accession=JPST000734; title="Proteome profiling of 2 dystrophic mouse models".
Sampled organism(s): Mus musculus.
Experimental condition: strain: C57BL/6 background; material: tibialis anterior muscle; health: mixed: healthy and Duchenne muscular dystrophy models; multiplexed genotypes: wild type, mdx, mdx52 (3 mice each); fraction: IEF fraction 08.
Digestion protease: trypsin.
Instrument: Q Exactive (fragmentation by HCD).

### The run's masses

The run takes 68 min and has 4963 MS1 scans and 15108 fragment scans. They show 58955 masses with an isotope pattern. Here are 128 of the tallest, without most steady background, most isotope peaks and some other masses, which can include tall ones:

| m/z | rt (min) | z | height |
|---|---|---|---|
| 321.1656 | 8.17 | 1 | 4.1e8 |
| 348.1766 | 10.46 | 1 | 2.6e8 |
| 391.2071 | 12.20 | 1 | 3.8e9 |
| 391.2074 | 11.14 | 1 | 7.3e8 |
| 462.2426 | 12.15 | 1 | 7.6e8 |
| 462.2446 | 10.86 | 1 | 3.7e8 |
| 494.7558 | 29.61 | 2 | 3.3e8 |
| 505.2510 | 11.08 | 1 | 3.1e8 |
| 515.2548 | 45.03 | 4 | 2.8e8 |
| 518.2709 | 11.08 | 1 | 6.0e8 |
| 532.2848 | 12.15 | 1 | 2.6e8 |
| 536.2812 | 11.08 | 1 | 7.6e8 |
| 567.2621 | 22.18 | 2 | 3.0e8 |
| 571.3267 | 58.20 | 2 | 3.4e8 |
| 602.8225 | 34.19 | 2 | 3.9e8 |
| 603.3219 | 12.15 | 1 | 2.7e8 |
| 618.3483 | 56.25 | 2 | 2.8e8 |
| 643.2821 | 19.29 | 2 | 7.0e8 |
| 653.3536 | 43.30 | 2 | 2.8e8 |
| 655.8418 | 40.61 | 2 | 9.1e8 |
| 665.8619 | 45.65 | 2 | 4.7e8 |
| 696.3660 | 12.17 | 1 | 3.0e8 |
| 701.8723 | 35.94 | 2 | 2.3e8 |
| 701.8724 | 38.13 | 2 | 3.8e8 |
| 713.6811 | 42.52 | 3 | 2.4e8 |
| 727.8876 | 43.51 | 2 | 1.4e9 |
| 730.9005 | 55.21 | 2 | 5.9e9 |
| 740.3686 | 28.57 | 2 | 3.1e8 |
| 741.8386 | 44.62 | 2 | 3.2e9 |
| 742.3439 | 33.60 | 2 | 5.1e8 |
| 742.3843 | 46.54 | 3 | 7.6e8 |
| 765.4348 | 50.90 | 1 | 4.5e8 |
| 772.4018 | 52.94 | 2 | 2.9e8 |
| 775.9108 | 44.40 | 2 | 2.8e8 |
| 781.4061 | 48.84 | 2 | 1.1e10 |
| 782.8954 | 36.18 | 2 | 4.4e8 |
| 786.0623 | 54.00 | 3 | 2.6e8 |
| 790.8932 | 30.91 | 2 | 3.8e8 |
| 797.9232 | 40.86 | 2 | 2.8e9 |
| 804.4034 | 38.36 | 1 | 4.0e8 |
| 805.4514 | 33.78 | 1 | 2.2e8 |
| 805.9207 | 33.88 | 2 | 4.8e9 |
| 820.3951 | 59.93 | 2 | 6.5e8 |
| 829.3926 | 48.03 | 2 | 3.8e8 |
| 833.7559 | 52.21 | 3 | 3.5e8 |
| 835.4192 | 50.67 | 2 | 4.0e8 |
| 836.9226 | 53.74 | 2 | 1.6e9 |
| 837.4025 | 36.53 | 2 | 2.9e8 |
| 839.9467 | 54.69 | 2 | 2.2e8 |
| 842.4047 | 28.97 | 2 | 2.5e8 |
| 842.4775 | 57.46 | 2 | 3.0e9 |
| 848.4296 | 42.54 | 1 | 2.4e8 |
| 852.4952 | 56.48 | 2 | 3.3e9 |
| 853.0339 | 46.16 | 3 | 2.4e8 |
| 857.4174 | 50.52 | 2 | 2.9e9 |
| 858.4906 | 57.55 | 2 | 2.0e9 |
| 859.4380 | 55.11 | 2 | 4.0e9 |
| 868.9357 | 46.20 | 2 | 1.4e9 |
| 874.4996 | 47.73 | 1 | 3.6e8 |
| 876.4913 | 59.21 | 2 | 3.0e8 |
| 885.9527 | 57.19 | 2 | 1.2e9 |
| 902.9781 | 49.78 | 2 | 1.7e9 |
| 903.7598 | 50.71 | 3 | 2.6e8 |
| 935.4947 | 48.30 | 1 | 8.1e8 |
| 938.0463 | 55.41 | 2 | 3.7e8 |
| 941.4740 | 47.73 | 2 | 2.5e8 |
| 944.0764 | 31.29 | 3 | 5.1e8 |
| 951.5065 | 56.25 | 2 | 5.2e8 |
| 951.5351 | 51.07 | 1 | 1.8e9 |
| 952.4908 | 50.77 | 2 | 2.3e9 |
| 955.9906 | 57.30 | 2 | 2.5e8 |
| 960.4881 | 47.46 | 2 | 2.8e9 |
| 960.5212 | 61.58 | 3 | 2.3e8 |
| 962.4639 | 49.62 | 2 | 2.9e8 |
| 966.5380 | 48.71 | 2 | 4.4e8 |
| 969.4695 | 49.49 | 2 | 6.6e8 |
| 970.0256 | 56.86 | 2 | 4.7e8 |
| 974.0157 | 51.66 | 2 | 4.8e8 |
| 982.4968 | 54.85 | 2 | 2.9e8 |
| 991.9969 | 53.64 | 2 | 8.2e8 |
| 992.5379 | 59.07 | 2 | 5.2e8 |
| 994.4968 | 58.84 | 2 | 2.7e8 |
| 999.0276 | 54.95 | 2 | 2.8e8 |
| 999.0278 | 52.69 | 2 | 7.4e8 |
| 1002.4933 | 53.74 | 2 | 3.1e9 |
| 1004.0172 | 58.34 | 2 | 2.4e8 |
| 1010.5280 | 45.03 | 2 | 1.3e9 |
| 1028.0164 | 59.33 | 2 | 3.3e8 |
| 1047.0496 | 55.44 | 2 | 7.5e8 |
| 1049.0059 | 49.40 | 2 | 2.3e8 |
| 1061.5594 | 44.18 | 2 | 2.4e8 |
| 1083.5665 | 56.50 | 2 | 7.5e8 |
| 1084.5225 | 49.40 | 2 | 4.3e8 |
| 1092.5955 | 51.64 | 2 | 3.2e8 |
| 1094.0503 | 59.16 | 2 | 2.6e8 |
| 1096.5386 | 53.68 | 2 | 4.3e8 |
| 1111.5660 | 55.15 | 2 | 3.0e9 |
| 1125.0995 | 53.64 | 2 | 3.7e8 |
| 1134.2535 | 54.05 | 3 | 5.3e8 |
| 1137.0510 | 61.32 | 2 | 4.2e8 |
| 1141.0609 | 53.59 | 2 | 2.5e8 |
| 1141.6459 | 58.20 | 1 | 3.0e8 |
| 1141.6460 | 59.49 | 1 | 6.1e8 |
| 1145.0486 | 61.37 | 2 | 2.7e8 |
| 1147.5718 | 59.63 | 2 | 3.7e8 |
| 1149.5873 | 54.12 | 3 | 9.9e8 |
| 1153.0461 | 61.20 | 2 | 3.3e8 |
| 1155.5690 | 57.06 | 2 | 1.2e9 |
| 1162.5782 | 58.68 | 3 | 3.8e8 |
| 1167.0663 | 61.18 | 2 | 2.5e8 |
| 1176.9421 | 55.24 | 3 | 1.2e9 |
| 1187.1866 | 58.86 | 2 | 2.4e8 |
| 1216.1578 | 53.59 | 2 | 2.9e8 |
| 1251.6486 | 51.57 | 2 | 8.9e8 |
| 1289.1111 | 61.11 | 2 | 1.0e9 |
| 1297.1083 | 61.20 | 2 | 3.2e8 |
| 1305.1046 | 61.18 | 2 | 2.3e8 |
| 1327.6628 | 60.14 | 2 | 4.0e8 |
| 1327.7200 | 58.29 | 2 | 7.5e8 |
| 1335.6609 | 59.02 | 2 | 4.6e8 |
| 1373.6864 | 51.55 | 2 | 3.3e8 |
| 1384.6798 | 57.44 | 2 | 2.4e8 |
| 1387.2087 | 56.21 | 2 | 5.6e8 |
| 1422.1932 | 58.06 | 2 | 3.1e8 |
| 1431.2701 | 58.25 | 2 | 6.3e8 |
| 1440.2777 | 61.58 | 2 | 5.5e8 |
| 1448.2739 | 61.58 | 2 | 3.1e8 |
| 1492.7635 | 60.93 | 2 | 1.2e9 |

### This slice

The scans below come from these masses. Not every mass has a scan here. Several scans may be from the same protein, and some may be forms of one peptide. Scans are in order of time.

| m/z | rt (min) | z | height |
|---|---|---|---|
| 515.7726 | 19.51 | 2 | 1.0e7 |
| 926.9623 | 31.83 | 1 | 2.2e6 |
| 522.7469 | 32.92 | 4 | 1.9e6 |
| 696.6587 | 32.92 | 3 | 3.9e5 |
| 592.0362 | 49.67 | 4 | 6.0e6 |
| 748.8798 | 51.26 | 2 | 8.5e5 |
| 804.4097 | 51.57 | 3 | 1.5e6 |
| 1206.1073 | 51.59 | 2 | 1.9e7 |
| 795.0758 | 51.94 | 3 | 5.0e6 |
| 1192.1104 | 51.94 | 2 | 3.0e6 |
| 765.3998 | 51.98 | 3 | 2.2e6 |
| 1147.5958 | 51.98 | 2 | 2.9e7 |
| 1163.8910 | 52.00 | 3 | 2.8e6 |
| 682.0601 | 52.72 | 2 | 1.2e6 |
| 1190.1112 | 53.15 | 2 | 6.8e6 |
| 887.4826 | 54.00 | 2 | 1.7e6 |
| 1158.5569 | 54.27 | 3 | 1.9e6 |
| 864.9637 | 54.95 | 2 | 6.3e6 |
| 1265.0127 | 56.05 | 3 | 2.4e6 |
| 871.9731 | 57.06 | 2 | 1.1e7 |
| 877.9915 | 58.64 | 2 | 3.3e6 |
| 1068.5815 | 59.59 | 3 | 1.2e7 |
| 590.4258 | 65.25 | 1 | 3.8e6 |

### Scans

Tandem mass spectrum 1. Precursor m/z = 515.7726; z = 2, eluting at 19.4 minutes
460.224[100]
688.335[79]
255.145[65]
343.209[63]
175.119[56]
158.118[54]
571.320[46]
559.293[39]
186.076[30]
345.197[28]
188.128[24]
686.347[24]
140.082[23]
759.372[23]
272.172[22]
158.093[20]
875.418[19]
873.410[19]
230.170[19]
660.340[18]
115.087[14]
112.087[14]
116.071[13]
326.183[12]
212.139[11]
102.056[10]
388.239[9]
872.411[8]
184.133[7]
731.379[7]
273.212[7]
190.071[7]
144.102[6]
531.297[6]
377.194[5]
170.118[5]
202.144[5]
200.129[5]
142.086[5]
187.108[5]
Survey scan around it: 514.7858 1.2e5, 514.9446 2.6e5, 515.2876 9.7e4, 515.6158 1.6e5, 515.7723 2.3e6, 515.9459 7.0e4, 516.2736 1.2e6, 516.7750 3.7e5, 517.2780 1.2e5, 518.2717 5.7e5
Labelled peaks:
175.119 → y1 +R
272.172 → y2 +P
343.209 → y3 +A
571.320 → y5 +VE
686.347 → y6 +D
345.197 → b1 +(tmt)-D
460.224 → b2 +D
559.293 → b3 +V
688.335 → b4 +E
759.372 → b5 +A
158.093 → y1-NH3
255.145 → y2-NH3
326.183 → y3-NH3
531.297 → a3
660.340 → a4
731.379 → a5
102.056 → Imm-E
112.087 → Imm-R-NH3
230.170 → whole tag
Possible sequences: {"(tmt)-DDVEAPR": 0.99}
From: Titin (Ttn, A2ASS6)

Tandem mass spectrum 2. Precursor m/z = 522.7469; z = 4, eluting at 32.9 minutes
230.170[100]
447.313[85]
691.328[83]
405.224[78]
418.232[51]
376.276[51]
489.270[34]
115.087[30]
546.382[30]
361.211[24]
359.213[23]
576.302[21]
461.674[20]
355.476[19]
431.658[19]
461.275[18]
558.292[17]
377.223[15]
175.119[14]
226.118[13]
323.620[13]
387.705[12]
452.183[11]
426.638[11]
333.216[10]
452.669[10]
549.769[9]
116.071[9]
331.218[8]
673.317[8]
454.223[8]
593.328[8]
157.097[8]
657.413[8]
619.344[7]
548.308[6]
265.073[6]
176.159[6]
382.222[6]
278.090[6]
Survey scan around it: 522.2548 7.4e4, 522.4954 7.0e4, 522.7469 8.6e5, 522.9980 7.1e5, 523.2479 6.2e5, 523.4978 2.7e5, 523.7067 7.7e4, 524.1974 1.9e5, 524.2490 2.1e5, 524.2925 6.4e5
Labelled peaks:
376.276 → y1 +K(tmt)
447.313 → y2 +A
546.382 → y3 +V
549.769 → y8²⁺
361.211 → b1 +(tmt)-M
418.232 → b2 +G
489.270 → b3 +A
576.302 → b4 +S
691.328 → b5 +D
657.413 → y4-NH3
454.223 → y6-NH3²⁺
558.292 → b4-H2O
673.317 → b5-H2O
333.216 → a1
461.275 → a3
548.308 → a4
226.118 → int(PQ)
230.170 → whole tag
Possible sequences: {"(tmt)-MGASDPSDSSDPQVAK(tmt) and a calcium ion in place of two protons (+37.947 Da), position not fixed by the fragments": 0.90}
From: Titin (Ttn, A2ASS6)

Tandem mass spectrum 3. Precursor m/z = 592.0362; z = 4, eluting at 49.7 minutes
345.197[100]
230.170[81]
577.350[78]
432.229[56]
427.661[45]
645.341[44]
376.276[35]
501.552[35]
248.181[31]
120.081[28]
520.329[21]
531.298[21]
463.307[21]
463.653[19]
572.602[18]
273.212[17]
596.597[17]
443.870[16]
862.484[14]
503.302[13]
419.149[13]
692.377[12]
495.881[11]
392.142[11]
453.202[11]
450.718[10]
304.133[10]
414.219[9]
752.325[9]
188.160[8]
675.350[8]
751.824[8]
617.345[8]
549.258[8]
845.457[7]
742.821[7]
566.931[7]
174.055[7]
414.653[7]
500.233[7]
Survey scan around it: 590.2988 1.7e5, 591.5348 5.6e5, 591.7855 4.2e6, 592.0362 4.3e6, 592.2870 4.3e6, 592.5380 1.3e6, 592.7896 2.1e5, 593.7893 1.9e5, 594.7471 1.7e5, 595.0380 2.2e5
Labelled peaks:
376.276 → y1 +K(tmt)
463.307 → y2 +S
520.329 → y3 +G
577.350 → y4 +G
692.377 → y5 +D
345.197 → b1 +(tmt)-D
432.229 → b2 +S
503.302 → y3-NH3
675.350 → y5-NH3
414.219 → b2-H2O
230.170 → whole tag
Possible sequences: {"(tmt)-DSM(ox)EVQ(deam)WHEPVSDGGSK(tmt) via the M+2 peak": 0.60, "(tmt)-DSM(ox)EVQWHEPVSDGGSK(tmt) via the M+3 peak": 0.10, "something else": 0.30}
The extra dalton could be deamidation or an isotope peak.
From: Titin (Ttn, A2ASS6), if the peptide is right

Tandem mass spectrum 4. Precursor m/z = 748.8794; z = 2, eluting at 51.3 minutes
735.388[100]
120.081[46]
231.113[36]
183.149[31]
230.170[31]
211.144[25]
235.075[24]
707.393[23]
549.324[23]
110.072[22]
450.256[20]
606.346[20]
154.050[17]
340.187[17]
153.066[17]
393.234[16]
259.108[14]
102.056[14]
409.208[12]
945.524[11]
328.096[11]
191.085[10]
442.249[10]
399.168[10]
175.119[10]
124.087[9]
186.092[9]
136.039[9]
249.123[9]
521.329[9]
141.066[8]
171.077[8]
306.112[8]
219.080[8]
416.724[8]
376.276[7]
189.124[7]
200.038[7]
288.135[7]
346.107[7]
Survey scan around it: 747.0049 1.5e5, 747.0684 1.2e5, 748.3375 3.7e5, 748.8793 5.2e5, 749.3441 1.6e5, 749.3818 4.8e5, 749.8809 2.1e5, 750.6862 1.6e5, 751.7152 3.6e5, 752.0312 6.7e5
Labelled peaks:
189.124 → y2 +AV
393.234 → b1 +(tmt)-Y
450.256 → b2 +G
549.324 → b3 +V
606.346 → b4 +G
735.388 → b5 +E
945.524 → b7 +PL
521.329 → a3
707.393 → a5
306.112 → int(SM(ox)A)
340.187 → int(EPL)
102.056 → Imm-E
230.170 → whole tag
Possible sequences: {"(tmt)-YGVGEPLESM(ox)AV": 0.99}
From: Titin (Ttn, A2ASS6)

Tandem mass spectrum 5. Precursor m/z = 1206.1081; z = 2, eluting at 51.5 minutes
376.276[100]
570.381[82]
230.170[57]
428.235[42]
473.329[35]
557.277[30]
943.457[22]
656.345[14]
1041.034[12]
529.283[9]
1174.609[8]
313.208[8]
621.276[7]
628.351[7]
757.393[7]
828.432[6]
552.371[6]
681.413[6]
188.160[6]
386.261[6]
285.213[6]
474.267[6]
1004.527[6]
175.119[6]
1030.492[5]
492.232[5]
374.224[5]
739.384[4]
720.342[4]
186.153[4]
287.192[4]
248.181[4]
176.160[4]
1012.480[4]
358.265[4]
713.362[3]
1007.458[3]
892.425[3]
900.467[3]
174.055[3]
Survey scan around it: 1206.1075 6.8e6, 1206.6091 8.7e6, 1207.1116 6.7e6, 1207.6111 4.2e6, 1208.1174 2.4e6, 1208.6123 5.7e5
Labelled peaks:
376.276 → y1 +K(tmt)
473.329 → y2 +P
570.381 → y3 +P
1004.527 → y6 +SW(diox)E
492.232 → b2 +(tmt)-M(ox)D
621.276 → b3 +E
720.342 → b4 +V
892.425 → b6 +TA
1007.458 → b7 +D
358.265 → y1-H2O
552.371 → y3-H2O
681.413 → y4-H2O
900.467 → y5-NH3
428.235 → b2-CH4SO
557.277 → b3-CH4SO
656.345 → b4-CH4SO
757.393 → b5-CH4SO
828.432 → b6-CH4SO
943.457 → b7-CH4SO
1030.492 → b8-CH4SO
230.170 → whole tag
Possible sequences: {"(tmt)-M(ox)DEVTADSVTLSW(diox)EPPK(tmt)": 0.90}
From: Titin (Ttn, A2ASS6)

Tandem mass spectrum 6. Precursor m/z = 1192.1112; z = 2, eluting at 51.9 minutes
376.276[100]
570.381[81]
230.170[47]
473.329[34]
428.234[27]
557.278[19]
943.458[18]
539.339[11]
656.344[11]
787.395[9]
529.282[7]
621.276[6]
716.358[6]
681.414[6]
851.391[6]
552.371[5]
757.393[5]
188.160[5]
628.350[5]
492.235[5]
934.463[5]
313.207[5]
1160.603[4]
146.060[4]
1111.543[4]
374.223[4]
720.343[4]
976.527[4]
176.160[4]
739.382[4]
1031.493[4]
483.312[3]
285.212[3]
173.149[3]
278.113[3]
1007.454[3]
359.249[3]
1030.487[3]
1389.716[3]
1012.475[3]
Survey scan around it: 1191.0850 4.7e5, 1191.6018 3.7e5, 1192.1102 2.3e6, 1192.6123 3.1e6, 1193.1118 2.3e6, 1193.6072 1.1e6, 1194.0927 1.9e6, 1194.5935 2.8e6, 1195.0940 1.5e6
Against scan 5, the neutral mass is about 27.99 Da lighter. The peaks in common include that scan's b2, b3, b4, b7, y1, y2 and y3. Shifted by that mass: that scan's y6 to 976.527.
Labelled peaks:
376.276 → y1 +K(tmt)
473.329 → y2 +P
570.381 → y3 +P
976.527 → y6 +SW(kyn)E
492.235 → b2 +(tmt)-M(ox)D
621.276 → b3 +E
720.343 → b4 +V
1007.454 → b7 +TAD
359.249 → y1-NH3
552.371 → y3-H2O
681.414 → y4-H2O
428.234 → b2-CH4SO
557.278 → b3-CH4SO
656.344 → b4-CH4SO
757.393 → b5-CH4SO
943.458 → b7-CH4SO
1030.487 → b8-CH4SO
278.113 → int(SW(kyn))
230.170 → whole tag
1031.493 → b8-CH4SO M+1
Possible sequences: {"(tmt)-M(ox)DEVTADSVTLSW(kyn)EPPK(tmt)": 0.85, "something else": 0.15}
From: Titin (Ttn, A2ASS6)

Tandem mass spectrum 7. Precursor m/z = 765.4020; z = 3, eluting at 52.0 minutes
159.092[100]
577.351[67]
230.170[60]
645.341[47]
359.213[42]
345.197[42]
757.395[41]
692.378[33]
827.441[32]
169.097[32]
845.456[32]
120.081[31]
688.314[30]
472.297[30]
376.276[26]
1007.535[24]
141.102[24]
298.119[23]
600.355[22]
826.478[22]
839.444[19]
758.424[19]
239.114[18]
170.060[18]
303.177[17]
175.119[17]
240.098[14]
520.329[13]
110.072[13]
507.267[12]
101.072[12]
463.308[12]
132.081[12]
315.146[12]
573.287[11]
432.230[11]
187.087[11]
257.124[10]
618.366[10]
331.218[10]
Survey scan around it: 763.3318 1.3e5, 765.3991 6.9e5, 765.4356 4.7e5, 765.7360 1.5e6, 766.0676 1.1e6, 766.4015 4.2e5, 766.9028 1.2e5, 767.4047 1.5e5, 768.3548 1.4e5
Labelled peaks:
376.276 → y1 +K(tmt)
463.308 → y2 +S
520.329 → y3 +G
577.351 → y4 +G
692.378 → y5 +D
839.444 → y6 +F
1007.535 → y8 +PA
345.197 → b1 +(tmt)-N(deam)
432.230 → b2 +S
645.341 → b4 +VN
758.424 → b5 +L
845.456 → b6 +S
827.441 → b6-H2O
141.102 → int(PA-CO)
169.097 → int(PA)
257.124 → int(QQ)
315.146 → int(WQ)
101.072 → Imm-Q
120.081 → Imm-F
159.092 → Imm-W
230.170 → whole tag
Possible sequences: {"(tmt)-N(deam)SVNLSWQQPAFDGGSK(tmt)": 0.99}
From: Titin (Ttn, A2ASS6)

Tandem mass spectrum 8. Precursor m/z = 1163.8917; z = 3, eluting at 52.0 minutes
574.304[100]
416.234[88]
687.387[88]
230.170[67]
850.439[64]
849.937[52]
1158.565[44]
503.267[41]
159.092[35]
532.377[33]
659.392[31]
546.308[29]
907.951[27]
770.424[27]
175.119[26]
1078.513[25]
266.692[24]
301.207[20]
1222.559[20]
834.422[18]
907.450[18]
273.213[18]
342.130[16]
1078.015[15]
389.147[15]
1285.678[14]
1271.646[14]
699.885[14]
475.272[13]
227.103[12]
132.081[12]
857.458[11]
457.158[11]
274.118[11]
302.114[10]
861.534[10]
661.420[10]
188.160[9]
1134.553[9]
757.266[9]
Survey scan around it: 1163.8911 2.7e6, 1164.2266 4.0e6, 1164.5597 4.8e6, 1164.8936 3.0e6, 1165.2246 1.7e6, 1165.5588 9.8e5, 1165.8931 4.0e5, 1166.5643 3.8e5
Labelled peaks:
175.119 → y1 +R
532.377 → y2 +K(tmt)
266.692 → y2²⁺
661.420 → y3 +E
861.534 → y5 +SI
1285.678 → y8 +TC(cam)Y
699.885 → y9²⁺ +I
849.937 → y13²⁺
907.450 → y14²⁺ +D
1078.015 → y17²⁺ +PED
1134.553 → y18²⁺ +I
301.207 → b1 +(tmt)-A
416.234 → b2 +D
503.267 → b3 +S
574.304 → b4 +A
687.387 → b5 +I
834.422 → b6 +M(ox)
1222.559 → b9 +SWD
770.424 → b6-CH4SO
857.458 → b7-CH4SO
1158.565 → b9-CH4SO
1271.646 → b10-CH4SO
273.213 → a1
475.272 → a3
546.308 → a4
659.392 → a5
227.103 → int(PE)
274.118 → int(SW)
302.114 → int(WD)
342.130 → int(PED)
389.147 → int(SWD)
457.158 → int(PEDD)
159.092 → Imm-W
230.170 → whole tag
850.439 → y13²⁺ M+1
907.951 → y14²⁺ M+1
1078.513 → y17²⁺ M+1
Possible sequences: {"(tmt)-ADSAIM(ox)SWDIPEDDGGGEITC(cam)YSIEK(tmt)R": 0.99}
From: Titin (Ttn, A2ASS6)

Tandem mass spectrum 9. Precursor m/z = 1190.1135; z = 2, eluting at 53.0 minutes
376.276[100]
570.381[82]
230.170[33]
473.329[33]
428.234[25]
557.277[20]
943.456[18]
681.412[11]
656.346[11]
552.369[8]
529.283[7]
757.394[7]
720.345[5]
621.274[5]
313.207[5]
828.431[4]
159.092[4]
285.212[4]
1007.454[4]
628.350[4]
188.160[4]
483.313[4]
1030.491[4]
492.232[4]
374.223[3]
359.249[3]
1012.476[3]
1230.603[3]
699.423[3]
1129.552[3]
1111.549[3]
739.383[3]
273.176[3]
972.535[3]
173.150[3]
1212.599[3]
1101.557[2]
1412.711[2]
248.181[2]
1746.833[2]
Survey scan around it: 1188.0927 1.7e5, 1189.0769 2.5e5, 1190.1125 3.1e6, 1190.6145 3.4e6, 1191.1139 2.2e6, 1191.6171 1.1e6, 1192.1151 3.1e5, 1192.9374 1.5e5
Against scan 6, this peptide measures about 4.00 Da lighter. Shared peaks include scan 6's b2, b3, b4, b7, y1, y2 and y3. Moved by the same mass: scan 6's y6 to 972.535.
Labelled peaks:
376.276 → y1 +K(tmt)
473.329 → y2 +P
570.381 → y3 +P
699.423 → y4 +E
972.535 → y6 +SW
492.232 → b2 +(tmt)-M(ox)D
621.274 → b3 +E
720.345 → b4 +V
1007.454 → b7 +TAD
359.249 → y1-NH3
552.369 → y3-H2O
681.412 → y4-H2O
428.234 → b2-CH4SO
557.277 → b3-CH4SO
656.346 → b4-CH4SO
757.394 → b5-CH4SO
828.431 → b6-CH4SO
943.456 → b7-CH4SO
1030.491 → b8-CH4SO
1129.552 → b9-CH4SO
1230.603 → b10-CH4SO
159.092 → Imm-W
230.170 → whole tag
Possible sequences: {"(tmt)-M(ox)DEVTADSVTLSWEPPK(tmt)": 0.99}
From: Titin (Ttn, A2ASS6)

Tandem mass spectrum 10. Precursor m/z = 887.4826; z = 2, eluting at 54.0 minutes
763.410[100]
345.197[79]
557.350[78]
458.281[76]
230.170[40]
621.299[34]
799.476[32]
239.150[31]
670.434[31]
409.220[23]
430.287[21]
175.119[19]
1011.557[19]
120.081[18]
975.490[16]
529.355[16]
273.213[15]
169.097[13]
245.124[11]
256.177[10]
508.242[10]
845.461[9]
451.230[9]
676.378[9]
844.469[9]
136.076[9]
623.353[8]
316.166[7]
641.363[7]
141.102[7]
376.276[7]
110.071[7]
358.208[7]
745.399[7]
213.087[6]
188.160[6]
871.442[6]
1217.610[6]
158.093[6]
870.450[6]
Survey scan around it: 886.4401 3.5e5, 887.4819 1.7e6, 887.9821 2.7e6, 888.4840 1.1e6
Labelled peaks:
508.242 → y5
763.410 → y7 +VR
975.490 → y9 +PD
1217.610 → y11 +IE
345.197 → b1 +(tmt)-D
458.281 → b2 +L
557.350 → b3 +V
670.434 → b4 +I
799.476 → b5 +E
1011.557 → b7 +PD
745.399 → y7-H2O
430.287 → a2
529.355 → a3
141.102 → int(PA-CO)
169.097 → int(PA)
213.087 → int(PD)
256.177 → int(VR)
316.166 → int(PAF)
120.081 → Imm-F
230.170 → whole tag
Possible sequences: {"(tmt)-DLVIEPDVRPAFSS": 0.99}
From: Titin (Ttn, A2ASS6)

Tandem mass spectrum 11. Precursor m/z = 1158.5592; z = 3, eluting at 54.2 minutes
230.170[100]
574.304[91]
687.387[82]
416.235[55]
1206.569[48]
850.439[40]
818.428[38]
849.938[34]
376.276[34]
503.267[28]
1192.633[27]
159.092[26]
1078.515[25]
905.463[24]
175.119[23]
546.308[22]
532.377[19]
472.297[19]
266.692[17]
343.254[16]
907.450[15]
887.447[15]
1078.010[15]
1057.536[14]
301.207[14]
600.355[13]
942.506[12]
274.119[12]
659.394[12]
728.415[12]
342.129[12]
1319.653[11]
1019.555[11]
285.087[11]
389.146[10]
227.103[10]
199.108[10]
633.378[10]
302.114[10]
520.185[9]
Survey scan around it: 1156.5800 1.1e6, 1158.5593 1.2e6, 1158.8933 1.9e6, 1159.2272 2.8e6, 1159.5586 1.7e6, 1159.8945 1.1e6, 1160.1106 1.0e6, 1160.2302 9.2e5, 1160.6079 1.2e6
Compared with scan 8, this peptide measures about 16.00 Da lighter. Shared peaks include that scan's b4, b5, y1, y2, y2²⁺, y13²⁺, y14²⁺ and y17²⁺. Shifted by that mass: scan 8's b6 to 818.428, b9 to 1206.569.
Labelled peaks:
175.119 → y1 +R
532.377 → y2 +K(tmt)
266.692 → y2²⁺
849.938 → y13²⁺
907.450 → y14²⁺ +D
1078.010 → y17²⁺ +PED
301.207 → b1 +(tmt)-A
416.235 → b2 +D
503.267 → b3 +S
574.304 → b4 +A
687.387 → b5 +I
818.428 → b6 +M
905.463 → b7 +S
1206.569 → b9 +WD
1319.653 → b10 +I
887.447 → b7-H2O
546.308 → a4
659.394 → a5
199.108 → int(PE-CO)
227.103 → int(PE)
274.119 → int(SW)
302.114 → int(WD)
342.129 → int(PED)
389.146 → int(SWD)
520.185 → int(MSWD)
159.092 → Imm-W
230.170 → whole tag
850.439 → y13²⁺ M+1
1078.515 → y17²⁺ M+1
Possible sequences: {"(tmt)-ADSAIMSWDIPEDDGGGEITC(cam)YSIEK(tmt)R": 0.99}
From: Titin (Ttn, A2ASS6)

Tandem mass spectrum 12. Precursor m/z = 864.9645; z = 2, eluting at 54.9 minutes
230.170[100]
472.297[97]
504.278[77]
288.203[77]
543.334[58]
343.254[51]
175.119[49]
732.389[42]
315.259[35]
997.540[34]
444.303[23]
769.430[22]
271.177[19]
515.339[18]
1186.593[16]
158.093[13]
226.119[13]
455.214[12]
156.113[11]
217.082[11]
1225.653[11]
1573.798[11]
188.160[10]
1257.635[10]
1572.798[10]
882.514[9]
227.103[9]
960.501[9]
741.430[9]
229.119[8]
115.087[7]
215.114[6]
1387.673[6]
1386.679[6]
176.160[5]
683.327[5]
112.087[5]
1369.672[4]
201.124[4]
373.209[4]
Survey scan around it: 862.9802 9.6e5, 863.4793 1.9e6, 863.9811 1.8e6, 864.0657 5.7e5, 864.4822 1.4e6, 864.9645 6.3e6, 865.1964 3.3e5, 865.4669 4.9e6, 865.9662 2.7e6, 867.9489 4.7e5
Labelled peaks:
175.119 → y1 +R
288.203 → y2 +L
504.278 → y4 +SE
732.389 → y6 +LD
960.501 → y8 +LD
1186.593 → y10 +PE
1257.635 → y11 +A
1386.679 → y12 +E
343.254 → b1 +(tmt)-L
472.297 → b2 +E
543.334 → b3 +A
769.430 → b5 +PE
882.514 → b6 +L
997.540 → b7 +D
1225.653 → b9 +LD
158.093 → y1-NH3
271.177 → y2-NH3
315.259 → a1
444.303 → a2
515.339 → a3
741.430 → a5
201.124 → int(LD-CO)
217.082 → int(SE)
227.103 → int(PE)
229.119 → int(LD)
455.214 → int(PELD)
683.327 → int(PELDLD)
112.087 → Imm-R-NH3
230.170 → whole tag
1387.673 → y12 M+1
Possible sequences: {"(tmt)-LEAPELDLDSELR": 0.99}
From: Titin (Ttn, A2ASS6)

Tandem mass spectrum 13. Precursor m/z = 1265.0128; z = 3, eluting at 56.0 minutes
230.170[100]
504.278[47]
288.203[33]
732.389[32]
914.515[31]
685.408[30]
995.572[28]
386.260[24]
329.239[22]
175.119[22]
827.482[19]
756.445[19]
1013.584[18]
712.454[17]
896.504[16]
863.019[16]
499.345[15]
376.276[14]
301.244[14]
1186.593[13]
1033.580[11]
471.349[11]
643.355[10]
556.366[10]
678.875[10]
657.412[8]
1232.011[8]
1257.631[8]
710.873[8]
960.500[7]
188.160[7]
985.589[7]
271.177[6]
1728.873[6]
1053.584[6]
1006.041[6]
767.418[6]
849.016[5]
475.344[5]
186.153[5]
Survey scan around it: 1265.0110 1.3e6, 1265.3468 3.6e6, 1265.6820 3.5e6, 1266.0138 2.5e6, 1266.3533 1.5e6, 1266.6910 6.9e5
Against scan 12, this peptide measures about 2064.10 Da heavier. Shared peaks include scan 12's y1, y2, y4, y6, y8, y10 and y11.
Labelled peaks:
175.119 → y1 +R
288.203 → y2 +L
504.278 → y4 +SE
732.389 → y6 +LD
960.500 → y8 +LD
1186.593 → y10 +PE
1257.631 → y11 +A
329.239 → b1 +(tmt)-V
386.260 → b2 +G
499.345 → b3 +L
556.366 → b4 +G
685.408 → b5 +E
756.445 → b6 +A
827.482 → b7 +A
914.515 → b8 +S
1013.584 → b9 +V
863.019 → b14²⁺
1033.580 → b17²⁺ +PED
271.177 → y2-NH3
896.504 → b8-H2O
995.572 → b9-H2O
301.244 → a1
471.349 → a3
657.412 → a5
985.589 → a9
712.454 → int(PGTVK(tmt))
230.170 → whole tag
Possible sequences: {"(tmt)-VGLGEAASVPGTVK(tmt)PEDK(succ)LEAPELDLDSELR": 0.90}
From: Titin (Ttn, A2ASS6)

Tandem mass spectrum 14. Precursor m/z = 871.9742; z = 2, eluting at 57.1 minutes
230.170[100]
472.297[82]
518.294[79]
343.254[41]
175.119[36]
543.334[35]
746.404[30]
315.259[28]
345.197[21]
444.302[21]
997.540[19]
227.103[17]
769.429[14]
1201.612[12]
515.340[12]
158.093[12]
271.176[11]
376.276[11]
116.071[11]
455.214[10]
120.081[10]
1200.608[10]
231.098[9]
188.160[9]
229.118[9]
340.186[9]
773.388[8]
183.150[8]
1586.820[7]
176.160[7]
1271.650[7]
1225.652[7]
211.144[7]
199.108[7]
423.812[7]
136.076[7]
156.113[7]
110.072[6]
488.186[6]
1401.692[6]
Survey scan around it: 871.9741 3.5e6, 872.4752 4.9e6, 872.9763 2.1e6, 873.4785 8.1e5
Against scan 12, this peptide measures about 14.02 Da heavier. Shared peaks include that scan's b1, b2, b3, b5, b7, b9 and y1. Shifted by that mass: scan 12's y4 to 518.294, y6 to 746.404, y10 to 1200.608, y11 to 1271.650.
Labelled peaks:
175.119 → y1 +R
518.294 → y4 +SE(me)L
746.404 → y6 +LD
1200.608 → y10
1271.650 → y11 +A
343.254 → b1 +(tmt)-L
472.297 → b2 +E
543.334 → b3 +A
769.429 → b5 +PE
997.540 → b7 +LD
1225.652 → b9 +LD
158.093 → y1-NH3
271.176 → y2-NH3
315.259 → a1
444.302 → a2
515.340 → a3
199.108 → int(PE-CO)
227.103 → int(PE)
229.118 → int(LD)
231.098 → int(SE(me))
340.186 → int(PEL)
455.214 → int(PELD)
230.170 → whole tag
1201.612 → y10 M+1
Possible sequences: {"(tmt)-LEAPELDLDSE(me)LR": 0.90}
From: Titin (Ttn, A2ASS6)

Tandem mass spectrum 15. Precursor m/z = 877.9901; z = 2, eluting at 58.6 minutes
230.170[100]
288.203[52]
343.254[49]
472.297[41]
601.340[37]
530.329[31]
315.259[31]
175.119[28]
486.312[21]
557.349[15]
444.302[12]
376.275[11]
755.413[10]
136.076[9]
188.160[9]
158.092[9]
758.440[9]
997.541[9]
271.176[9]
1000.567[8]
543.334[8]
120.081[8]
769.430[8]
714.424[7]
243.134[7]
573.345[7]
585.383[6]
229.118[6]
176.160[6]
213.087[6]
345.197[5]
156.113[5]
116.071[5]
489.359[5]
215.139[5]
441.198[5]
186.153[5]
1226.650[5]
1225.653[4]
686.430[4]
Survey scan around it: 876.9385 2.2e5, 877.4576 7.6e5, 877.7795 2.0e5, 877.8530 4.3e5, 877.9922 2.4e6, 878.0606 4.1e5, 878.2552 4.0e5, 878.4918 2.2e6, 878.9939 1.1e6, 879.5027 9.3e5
Labelled peaks: none
Possible sequences: no confident match

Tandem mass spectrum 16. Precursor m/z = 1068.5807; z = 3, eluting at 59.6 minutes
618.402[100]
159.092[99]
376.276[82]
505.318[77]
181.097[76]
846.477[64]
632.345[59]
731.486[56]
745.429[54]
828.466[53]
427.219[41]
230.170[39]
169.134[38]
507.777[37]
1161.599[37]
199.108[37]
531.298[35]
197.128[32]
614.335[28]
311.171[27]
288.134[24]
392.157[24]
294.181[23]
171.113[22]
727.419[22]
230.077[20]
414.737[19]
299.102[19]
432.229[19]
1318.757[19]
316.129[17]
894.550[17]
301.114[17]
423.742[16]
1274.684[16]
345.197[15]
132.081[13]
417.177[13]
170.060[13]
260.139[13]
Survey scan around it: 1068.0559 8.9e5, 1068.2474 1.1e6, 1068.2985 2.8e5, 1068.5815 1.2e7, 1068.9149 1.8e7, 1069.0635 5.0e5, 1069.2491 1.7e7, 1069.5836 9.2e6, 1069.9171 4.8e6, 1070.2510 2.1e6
Labelled peaks:
376.276 → y1 +K(tmt)
505.318 → y2 +E
618.402 → y3 +I
731.486 → y4 +I
894.550 → y5 +Y
1318.757 → y9
345.197 → b1 +(tmt)-D
432.229 → b2 +S
531.298 → b3 +V
632.345 → b4 +T
745.429 → b5 +I
846.477 → b6 +T
1161.599 → b8 +WE
1274.684 → b9 +I
614.335 → b4-H2O
727.419 → b5-H2O
828.466 → b6-H2O
169.134 → int(PV-CO)
171.113 → int(PT-CO)
181.097 → int(PT-H2O)
197.128 → int(PV)
199.108 → int(PT)
230.077 → int(DGG)
260.139 → int(TW-CO)
288.134 → int(TW)
301.114 → int(DGGA)
311.171 → int(PVN)
316.129 → int(WE)
392.157 → int(NNY)
417.177 → int(TWE)
427.219 → int(PTID)
159.092 → Imm-W
230.170 → whole tag
Possible sequences: {"(tmt)-DSVTITWEIPTIDGGAPVNNYIIEK(tmt)": 0.99}
From: Titin (Ttn, A2ASS6)

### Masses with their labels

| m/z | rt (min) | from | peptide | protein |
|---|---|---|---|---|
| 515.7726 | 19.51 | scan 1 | (tmt)-DDVEAPR | Ttn |
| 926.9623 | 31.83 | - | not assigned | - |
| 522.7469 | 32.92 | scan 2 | (tmt)-MGASDPSDSSDPQVAK(tmt) with a calcium ion in place of two protons (+37.947 Da) (unlocalised) | Ttn |
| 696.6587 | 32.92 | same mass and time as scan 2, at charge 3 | (tmt)-MGASDPSDSSDPQVAK(tmt) + a calcium ion in place of two protons (+37.947 Da) (site open) | Ttn |
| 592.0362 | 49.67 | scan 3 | (tmt)-DSM(ox)EVQ(deam)WHEPVSDGGSK(tmt) via the M+2 peak (uncertain) | Ttn, if the peptide is right |
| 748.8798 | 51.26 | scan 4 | (tmt)-YGVGEPLESM(ox)AV | Ttn |
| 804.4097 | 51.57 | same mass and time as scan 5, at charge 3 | (tmt)-M(ox)DEVTADSVTLSW(diox)EPPK(tmt) | Ttn |
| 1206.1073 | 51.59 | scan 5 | (tmt)-M(ox)DEVTADSVTLSW(diox)EPPK(tmt) | Ttn |
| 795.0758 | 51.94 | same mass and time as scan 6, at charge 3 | (tmt)-M(ox)DEVTADSVTLSW(kyn)EPPK(tmt) | Ttn |
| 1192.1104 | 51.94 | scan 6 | (tmt)-M(ox)DEVTADSVTLSW(kyn)EPPK(tmt) | Ttn |
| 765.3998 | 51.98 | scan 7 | (tmt)-N(deam)SVNLSWQQPAFDGGSK(tmt) | Ttn |
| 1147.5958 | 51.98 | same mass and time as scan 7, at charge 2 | (tmt)-N(deam)SVNLSWQQPAFDGGSK(tmt) | Ttn |
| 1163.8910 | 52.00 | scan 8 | (tmt)-ADSAIM(ox)SWDIPEDDGGGEITC(cam)YSIEK(tmt)R | Ttn |
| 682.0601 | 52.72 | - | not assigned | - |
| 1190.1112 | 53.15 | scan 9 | (tmt)-M(ox)DEVTADSVTLSWEPPK(tmt) | Ttn |
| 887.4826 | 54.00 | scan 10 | (tmt)-DLVIEPDVRPAFSS | Ttn |
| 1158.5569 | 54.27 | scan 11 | (tmt)-ADSAIMSWDIPEDDGGGEITC(cam)YSIEK(tmt)R | Ttn |
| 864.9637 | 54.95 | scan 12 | (tmt)-LEAPELDLDSELR | Ttn |
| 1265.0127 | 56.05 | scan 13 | (tmt)-VGLGEAASVPGTVK(tmt)PEDK(succ)LEAPELDLDSELR | Ttn |
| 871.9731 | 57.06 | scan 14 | (tmt)-LEAPELDLDSE(me)LR | Ttn |
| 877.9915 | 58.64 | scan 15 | not assigned | - |
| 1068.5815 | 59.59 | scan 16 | (tmt)-DSVTITWEIPTIDGGAPVNNYIIEK(tmt) | Ttn |
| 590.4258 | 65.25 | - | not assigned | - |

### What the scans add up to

- Scans 1, 2, 4, 5, 6, 7, 8, 9, 10, 11, 12, 13, 14 and 16: 10 peptides of Titin (Ttn, A2ASS6). These scans cover residues 24039-24055, 25014-25027, 25790-25820, 27571-27577, 27752-27763, 27952-27967, 28571-28587, 29460-29486 and 31341-31365 of its 35213 residues. Scan 3 may belong here too.